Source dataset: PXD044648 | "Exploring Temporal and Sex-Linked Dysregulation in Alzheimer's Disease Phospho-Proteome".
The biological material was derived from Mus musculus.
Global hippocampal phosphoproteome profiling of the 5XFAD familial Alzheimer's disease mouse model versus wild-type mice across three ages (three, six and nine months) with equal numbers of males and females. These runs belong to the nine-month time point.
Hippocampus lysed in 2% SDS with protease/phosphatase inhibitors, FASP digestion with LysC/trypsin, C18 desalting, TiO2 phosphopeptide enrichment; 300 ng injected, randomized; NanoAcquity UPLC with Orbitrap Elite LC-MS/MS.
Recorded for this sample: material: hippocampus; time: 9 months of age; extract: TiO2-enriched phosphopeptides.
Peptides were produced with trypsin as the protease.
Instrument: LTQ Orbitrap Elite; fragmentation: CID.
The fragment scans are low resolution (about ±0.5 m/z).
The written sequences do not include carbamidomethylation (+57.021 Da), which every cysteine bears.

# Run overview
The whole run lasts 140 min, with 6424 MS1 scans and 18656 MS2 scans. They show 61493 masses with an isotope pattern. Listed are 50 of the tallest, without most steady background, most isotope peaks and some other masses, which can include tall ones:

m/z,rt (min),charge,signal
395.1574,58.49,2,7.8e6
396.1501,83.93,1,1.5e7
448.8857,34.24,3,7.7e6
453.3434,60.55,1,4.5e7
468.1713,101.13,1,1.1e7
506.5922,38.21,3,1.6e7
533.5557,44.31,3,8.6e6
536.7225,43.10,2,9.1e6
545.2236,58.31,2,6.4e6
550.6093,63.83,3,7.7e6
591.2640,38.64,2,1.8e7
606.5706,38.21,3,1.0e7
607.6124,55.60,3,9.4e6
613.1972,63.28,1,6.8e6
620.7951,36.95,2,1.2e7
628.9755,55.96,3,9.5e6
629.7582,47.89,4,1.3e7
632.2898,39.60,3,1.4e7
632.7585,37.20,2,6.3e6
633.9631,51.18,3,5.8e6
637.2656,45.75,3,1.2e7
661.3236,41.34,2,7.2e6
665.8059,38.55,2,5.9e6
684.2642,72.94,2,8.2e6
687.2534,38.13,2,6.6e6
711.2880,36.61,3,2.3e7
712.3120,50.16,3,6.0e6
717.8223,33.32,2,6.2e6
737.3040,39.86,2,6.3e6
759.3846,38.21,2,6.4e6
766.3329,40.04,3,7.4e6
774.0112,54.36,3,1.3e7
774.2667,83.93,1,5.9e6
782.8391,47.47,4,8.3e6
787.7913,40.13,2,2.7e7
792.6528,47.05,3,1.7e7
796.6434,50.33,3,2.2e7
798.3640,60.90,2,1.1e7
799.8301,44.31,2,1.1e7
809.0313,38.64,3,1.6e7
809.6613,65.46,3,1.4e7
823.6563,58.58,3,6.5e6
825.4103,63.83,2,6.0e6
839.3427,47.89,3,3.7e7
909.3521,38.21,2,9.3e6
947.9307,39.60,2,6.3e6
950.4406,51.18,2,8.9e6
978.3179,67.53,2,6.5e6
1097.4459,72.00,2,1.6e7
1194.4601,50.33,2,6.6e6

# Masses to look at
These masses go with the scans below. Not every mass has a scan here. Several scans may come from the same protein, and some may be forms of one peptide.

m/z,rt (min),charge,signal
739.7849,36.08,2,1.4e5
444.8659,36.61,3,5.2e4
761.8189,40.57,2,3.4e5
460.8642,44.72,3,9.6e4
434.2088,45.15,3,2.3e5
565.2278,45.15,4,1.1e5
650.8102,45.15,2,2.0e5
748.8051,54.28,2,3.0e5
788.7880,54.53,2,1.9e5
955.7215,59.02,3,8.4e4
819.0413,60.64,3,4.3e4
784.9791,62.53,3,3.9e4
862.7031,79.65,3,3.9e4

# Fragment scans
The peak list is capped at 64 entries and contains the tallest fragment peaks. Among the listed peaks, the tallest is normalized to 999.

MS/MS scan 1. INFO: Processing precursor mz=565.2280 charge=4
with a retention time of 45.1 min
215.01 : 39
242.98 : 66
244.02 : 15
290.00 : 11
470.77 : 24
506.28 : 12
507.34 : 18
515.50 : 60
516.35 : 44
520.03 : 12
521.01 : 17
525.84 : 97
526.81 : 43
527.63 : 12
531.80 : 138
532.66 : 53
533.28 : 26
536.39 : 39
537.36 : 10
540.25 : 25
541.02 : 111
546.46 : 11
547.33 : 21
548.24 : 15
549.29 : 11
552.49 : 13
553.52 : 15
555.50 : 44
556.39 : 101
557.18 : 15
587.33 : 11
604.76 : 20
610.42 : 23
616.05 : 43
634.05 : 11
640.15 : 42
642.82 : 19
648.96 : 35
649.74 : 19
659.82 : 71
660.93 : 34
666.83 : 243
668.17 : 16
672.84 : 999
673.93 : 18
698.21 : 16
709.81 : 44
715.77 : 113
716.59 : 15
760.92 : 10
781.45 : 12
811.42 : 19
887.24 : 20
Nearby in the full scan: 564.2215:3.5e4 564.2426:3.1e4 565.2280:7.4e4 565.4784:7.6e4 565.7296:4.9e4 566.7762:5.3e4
Likeliest peptide: LEAVSHTSDMHCGYGDS(ph)PSK, more likely than not, 65%; or LEAVSHTSDMHCGYGDSPS(ph)K, less likely, 15%; or LEAVSHTSDMHCGY(ph)GDSPSK, less likely, 15%
From: Adenylyl cyclase-associated protein 1 (Cap1, P40124)
What each peak is for the first candidate: 215.01 = a2, 242.98 = b2, 470.77 = b9^2, 525.84 = y9^2, 536.39 = b10^2, 541.02 = precursor-H3PO4^4, 659.82 = y11^2, 666.83 = y18-H2O^3, 672.84 = y18^3, 715.77 = y19^3

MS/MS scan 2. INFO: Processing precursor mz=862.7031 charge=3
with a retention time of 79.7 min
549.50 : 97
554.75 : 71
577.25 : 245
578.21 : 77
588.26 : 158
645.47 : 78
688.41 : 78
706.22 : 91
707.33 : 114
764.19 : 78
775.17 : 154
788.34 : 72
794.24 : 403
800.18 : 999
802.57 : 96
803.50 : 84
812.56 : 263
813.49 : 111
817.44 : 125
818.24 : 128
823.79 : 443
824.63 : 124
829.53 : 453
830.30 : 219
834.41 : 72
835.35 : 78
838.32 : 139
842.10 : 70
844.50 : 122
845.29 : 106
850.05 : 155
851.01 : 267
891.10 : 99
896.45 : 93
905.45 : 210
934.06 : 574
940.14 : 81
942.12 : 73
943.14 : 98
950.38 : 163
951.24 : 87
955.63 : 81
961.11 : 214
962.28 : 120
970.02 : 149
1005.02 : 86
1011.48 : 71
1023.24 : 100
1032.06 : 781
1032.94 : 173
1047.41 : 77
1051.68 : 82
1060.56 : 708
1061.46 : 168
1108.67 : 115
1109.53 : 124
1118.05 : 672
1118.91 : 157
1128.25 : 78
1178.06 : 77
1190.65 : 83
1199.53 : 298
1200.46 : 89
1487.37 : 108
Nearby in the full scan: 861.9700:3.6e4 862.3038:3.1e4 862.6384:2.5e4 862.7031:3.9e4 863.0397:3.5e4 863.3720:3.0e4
Likeliest peptide: GMYDGPVFDLTTT(ph)PKGGT(ph)PAGSTR, about even, 60%; or GMYDGPVFDLTT(ph)TPKGGT(ph)PAGSTR, less likely, 10%; or GMYDGPVFDLT(ph)TTPKGGT(ph)PAGSTR, less likely, 5%
From: Dihydropyrimidinase-related protein 3 (Dpysl3, Q62188), if the peptide is right
What each peak is for the first candidate: 554.75 = y11^2, 588.26 = y6, 645.47 = y12^2, 688.41 = y19^3, 788.34 = b14^2, 800.18 = y22^3, 934.06 = y17^2, 1032.06 = y19^2, 1060.56 = y20^2, 1108.67 = y11, 1118.05 = y21^2, 1199.53 = y22^2

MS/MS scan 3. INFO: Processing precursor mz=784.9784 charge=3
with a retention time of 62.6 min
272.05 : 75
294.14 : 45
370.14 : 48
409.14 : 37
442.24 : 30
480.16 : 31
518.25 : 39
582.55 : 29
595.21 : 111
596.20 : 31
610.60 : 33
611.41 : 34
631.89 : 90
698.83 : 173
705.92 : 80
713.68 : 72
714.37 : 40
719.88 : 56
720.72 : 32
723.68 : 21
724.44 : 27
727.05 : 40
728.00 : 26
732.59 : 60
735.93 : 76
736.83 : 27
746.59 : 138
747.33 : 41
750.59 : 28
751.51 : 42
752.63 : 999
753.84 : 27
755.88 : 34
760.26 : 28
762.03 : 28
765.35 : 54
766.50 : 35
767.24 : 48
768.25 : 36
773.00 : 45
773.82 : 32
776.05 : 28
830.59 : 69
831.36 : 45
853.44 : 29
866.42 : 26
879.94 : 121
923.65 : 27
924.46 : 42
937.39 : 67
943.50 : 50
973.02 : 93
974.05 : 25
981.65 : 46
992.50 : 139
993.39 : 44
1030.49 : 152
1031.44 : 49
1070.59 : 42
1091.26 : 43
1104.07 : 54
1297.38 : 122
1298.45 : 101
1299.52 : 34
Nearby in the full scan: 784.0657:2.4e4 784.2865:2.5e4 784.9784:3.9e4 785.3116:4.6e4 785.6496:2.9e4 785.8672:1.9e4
Likeliest peptide: RNVPQEES(ph)LEDS(ph)DVDADFK, almost certain, 99%
From: Importin subunit alpha-4 (Kpna3, O35344)
What each peak is: 294.14 = y2, 370.14 = b3, 409.14 = y3, 480.16 = y4, 518.25 = b9-H3PO4^2, 595.21 = y5 or b5, 631.89 = b10^2, 723.68 = b12-H3PO4^2, 752.63 = precursor-H3PO4^3, 853.44 = b7, 879.94 = y14^2 or b14^2, 937.39 = b15^2, 973.02 = b16^2, 981.65 = b17-H3PO4^2, 992.50 = y16^2, 1030.49 = b17^2, 1091.26 = y9, 1104.07 = b18^2

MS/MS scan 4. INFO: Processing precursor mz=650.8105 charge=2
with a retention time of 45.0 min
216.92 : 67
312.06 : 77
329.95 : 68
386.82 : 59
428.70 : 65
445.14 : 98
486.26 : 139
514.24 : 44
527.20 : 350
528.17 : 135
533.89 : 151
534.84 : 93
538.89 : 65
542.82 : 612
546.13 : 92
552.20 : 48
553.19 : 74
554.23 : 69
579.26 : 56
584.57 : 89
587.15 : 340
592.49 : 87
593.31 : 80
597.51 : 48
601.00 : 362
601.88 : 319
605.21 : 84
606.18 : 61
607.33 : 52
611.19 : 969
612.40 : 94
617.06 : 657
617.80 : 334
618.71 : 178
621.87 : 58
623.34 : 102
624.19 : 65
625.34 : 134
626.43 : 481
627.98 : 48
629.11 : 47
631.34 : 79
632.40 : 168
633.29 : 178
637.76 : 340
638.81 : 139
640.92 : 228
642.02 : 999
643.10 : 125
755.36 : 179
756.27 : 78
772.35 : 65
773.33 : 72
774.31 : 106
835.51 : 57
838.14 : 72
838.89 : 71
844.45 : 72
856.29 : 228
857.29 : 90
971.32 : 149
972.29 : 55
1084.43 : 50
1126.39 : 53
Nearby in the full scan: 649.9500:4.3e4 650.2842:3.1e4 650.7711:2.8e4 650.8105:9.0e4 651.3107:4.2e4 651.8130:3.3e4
Likeliest peptide: SELDTIDSQHR, almost certain, 99%
From: Excitatory amino acid transporter 2 (Slc1a2, P43006)
What each peak is: 216.92 = b2, 329.95 = b3, 428.70 = y7^2, 445.14 = b4, 486.26 = y8^2, 527.20 = y4, 533.89 = y9-H2O^2, 542.82 = y9^2, 546.13 = b5, 631.34 = a6, 755.36 = y6, 774.31 = b7, 856.29 = y7, 857.29 = y7+i, 971.32 = y8 or b9-H2O, 1084.43 = y9, 1126.39 = b10

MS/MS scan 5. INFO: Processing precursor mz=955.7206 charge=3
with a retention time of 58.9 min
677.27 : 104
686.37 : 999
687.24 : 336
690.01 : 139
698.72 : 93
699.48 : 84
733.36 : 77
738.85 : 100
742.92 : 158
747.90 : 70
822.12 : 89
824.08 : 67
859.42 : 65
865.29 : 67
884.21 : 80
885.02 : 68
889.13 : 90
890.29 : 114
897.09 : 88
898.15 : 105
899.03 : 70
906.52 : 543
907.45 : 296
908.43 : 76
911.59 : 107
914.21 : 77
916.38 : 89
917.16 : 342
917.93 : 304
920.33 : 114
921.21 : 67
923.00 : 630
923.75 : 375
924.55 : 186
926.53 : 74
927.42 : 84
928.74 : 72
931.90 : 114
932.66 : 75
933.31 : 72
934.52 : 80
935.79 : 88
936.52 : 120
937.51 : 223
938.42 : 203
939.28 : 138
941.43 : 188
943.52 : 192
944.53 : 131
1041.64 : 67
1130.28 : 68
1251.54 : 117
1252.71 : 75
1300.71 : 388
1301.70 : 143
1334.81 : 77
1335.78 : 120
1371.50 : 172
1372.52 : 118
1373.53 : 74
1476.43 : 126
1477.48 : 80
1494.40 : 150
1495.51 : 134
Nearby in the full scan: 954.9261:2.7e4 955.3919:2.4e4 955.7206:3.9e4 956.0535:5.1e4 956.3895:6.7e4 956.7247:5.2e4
Likeliest peptide: SRTLS(ph)QS(ph)SESGTLPSGPPGHTM(ox)EVSC, less likely, 10%; or S(ph)RTLS(ph)QSSESGTLPSGPPGHTM(ox)EVSC, less likely, 10%; or S(ph)RTLSQS(ph)SESGTLPSGPPGHTM(ox)EVSC, less likely, 5%; or SRT(ph)LS(ph)QSSESGTLPSGPPGHTM(ox)EVSC, less likely, 5%
From: Protein NDRG2 (Ndrg2, Q9QYG0), if the peptide is right
What each peak is for the first candidate: 686.37 = y13^2, 698.72 = b13-H3PO4^2, 738.85 = b13-H2O^2, 742.92 = y14^2, 822.12 = y16^2 or b7-H3PO4, 859.42 = b16-H2O^2, 865.29 = y17^2, 916.38 = b18-H3PO4^2, 917.16 = b17^2, 920.33 = b7, 921.21 = b7+i, 923.00 = precursor-H3PO4^3, 936.52 = y8, 1130.28 = y10, 1300.71 = b24^2, 1371.50 = y13, 1372.52 = y13+i, 1494.40 = b13, 1495.51 = b13+i

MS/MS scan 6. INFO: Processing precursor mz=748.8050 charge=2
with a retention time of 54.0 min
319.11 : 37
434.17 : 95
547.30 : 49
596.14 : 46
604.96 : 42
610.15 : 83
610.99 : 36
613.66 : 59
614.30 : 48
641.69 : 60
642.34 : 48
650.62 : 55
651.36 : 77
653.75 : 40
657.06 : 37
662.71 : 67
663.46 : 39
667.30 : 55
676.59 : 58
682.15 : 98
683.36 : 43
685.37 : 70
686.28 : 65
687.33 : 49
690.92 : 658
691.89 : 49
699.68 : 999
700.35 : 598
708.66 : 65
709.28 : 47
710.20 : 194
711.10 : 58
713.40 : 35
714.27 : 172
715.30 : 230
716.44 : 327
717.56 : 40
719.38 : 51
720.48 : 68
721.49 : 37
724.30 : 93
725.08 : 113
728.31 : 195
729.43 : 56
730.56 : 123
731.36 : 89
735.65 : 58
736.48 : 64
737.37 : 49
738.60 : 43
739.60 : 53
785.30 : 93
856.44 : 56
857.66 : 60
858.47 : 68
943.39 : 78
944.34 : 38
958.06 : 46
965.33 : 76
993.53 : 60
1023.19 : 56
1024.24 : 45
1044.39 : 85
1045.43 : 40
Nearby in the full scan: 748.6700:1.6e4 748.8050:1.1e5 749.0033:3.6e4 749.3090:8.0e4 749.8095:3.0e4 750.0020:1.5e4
Likeliest peptide: TAS(ph)LTSAAS(ph)IDGSR, more likely than not, 80%; or T(ph)ASLTSAAS(ph)IDGSR, less likely, 15%
From: Protein NDRG2 (Ndrg2, Q9QYG0)
What each peak is for the first candidate: 319.11 = y3, 434.17 = y4, 547.30 = y5, 614.30 = b7-H3PO4, 685.37 = b8-H3PO4, 699.68 = precursor-H3PO4^2, 714.27 = y6, 785.30 = y7, 856.44 = y8, 943.39 = y9, 944.34 = y9+i, 965.33 = b10-H3PO4, 1044.39 = y10

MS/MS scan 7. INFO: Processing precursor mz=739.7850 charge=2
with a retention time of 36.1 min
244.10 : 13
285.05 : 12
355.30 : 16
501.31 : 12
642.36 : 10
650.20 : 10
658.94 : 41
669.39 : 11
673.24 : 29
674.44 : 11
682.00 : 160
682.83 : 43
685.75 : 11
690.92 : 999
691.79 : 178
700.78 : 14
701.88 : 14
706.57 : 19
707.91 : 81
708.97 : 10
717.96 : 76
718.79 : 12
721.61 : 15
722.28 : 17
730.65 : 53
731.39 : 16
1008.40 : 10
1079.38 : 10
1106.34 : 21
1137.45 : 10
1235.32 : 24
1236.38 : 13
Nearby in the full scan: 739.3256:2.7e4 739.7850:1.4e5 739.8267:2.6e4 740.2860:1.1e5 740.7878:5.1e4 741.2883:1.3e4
Likeliest peptide: M(ox)HDSHLS(ph)SDEPK, less likely, 35%; or M(ox)HDS(ph)HLSSDEPK, less likely, 30%; or M(ox)HDSHLSS(ph)DEPK, less likely, 25%
From: Excitatory amino acid transporter 2 (Slc1a2, P43006)
What each peak is for the first candidate: 690.92 = precursor-H3PO4^2, 730.65 = precursor-H2O^2, 1008.40 = b9-H3PO4, 1106.34 = b9, 1137.45 = b10-H3PO4, 1235.32 = b10, 1236.38 = b10+i

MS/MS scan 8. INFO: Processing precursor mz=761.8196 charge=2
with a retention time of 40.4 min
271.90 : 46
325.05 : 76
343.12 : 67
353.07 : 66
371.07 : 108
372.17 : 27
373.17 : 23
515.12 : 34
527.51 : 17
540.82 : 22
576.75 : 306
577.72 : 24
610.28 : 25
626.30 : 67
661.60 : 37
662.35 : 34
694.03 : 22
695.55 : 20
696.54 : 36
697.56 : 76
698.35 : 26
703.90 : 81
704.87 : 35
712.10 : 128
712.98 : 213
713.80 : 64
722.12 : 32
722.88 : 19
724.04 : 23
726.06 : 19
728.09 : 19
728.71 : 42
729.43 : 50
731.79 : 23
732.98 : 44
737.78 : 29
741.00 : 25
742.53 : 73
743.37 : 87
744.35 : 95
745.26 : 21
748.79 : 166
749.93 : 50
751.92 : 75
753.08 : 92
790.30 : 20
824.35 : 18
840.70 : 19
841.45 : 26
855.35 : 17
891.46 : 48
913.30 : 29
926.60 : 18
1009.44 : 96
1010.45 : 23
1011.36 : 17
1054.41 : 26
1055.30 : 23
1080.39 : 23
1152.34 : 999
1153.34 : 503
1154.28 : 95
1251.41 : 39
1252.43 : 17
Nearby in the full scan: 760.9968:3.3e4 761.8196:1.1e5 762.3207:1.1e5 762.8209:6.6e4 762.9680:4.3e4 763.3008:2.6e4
Likeliest peptide: EAAVPEEEGGT(ph)PEK, almost certain, 99%
From: Ryanodine receptor 2 (Ryr2, E9Q401)
What each peak is: 271.90 = b3, 343.12 = a4, 353.07 = b4-H2O, 371.07 = b4, 372.17 = b4+i, 576.75 = y10^2, 626.30 = y11^2, 712.98 = precursor-H3PO4^2, 855.35 = b8, 1054.41 = y10-H3PO4, 1152.34 = y10, 1153.34 = y10+i, 1251.41 = y11, 1252.43 = y11+i

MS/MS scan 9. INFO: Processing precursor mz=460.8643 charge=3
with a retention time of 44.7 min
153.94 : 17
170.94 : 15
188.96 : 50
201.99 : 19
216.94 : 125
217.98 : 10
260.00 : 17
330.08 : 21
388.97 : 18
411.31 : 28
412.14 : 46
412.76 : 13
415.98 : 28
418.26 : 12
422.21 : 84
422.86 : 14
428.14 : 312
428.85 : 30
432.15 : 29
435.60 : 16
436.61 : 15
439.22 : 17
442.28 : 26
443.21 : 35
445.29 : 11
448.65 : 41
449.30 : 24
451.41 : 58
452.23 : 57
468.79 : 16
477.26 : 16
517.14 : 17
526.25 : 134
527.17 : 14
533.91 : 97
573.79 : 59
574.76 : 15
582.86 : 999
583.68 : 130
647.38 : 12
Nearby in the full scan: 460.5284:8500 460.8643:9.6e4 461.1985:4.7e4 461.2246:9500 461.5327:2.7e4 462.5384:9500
Relative to scan 4, this peptide measures about 79.96 Da heavier. Recurring here: that scan's b2 and b3. Moved by the same mass, divided by the ion's charge: scan 4's y9^2 to 582.86.
Likeliest peptide: SELDT(ph)IDSQHR, about even, 55%; or SELDTIDS(ph)QHR, about even, 45%
From: Excitatory amino acid transporter 2 (Slc1a2, P43006)
What each peak is for the first candidate: 188.96 = a2, 216.94 = b2, 330.08 = b3, 422.21 = b8-H3PO4^2 or y3-H2O, 526.25 = y8^2 or b9-H2O^2, 533.91 = y9-H3PO4^2, 573.79 = y9-H2O^2, 582.86 = y9^2

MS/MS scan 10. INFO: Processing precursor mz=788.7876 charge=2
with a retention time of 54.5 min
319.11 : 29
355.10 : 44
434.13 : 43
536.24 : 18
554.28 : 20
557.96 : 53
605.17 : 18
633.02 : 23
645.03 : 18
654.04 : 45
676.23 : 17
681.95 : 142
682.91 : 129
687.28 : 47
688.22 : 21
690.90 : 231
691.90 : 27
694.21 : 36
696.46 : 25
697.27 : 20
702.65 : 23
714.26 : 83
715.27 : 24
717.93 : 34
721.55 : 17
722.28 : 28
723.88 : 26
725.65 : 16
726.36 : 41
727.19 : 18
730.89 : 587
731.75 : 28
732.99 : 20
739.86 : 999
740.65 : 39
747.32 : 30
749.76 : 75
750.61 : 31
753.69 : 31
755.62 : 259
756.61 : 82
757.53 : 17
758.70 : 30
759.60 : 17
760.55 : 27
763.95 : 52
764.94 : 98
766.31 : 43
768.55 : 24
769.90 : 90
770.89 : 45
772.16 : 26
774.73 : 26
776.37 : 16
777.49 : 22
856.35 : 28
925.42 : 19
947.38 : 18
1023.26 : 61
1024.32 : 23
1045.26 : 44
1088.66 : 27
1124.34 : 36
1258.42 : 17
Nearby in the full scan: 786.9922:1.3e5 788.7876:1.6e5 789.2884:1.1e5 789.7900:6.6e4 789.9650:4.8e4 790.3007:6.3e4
Likeliest peptide: TAS(ph)LTS(ph)AAS(ph)IDGSR, highly likely, 90%; or T(ph)ASLTS(ph)AAS(ph)IDGSR, less likely, 5%
From: Protein NDRG2 (Ndrg2, Q9QYG0)
What each peak is for the first candidate: 319.11 = y3, 355.10 = b4-H3PO4, 434.13 = y4, 687.28 = y7-H3PO4, 688.22 = y7-H3PO4+i, 694.21 = b7-H3PO4, 702.65 = y12^2, 714.26 = y6, 715.27 = y6+i, 739.86 = precursor-H3PO4^2, 856.35 = y8, 925.42 = y9-H3PO4, 1023.26 = y9, 1024.32 = y9+i, 1045.26 = b10-H3PO4, 1124.34 = y10, 1258.42 = b11

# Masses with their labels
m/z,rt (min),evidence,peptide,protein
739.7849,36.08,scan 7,M(ox)HDSHLS(ph)SDEPK (site uncertain),Slc1a2
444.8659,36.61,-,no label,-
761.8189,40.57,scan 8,EAAVPEEEGGT(ph)PEK,Ryr2
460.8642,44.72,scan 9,SELDT(ph)IDSQHR (site uncertain),Slc1a2
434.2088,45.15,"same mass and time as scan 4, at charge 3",SELDTIDSQHR,Slc1a2
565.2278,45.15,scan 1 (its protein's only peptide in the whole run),LEAVSHTSDMHCGYGDS(ph)PSK (site uncertain),Cap1 (rests on one peptide)
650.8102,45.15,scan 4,SELDTIDSQHR,Slc1a2
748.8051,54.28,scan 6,TAS(ph)LTSAAS(ph)IDGSR (site uncertain),Ndrg2
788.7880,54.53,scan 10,TAS(ph)LTS(ph)AAS(ph)IDGSR (site uncertain),Ndrg2
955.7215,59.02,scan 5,SRTLS(ph)QS(ph)SESGTLPSGPPGHTM(ox)EVSC (only a guess),"Ndrg2, if the peptide is right"
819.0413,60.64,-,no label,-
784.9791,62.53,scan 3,RNVPQEES(ph)LEDS(ph)DVDADFK,Kpna3
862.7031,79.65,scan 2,GMYDGPVFDLTTT(ph)PKGGT(ph)PAGSTR (uncertain),"Dpysl3, if the peptide is right"

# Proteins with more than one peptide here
- Scans 4, 7 and 9: 2 peptides of Excitatory amino acid transporter 2 (Slc1a2, P43006). These scans cover residues 18-29 and 498-508 of its 572 residues.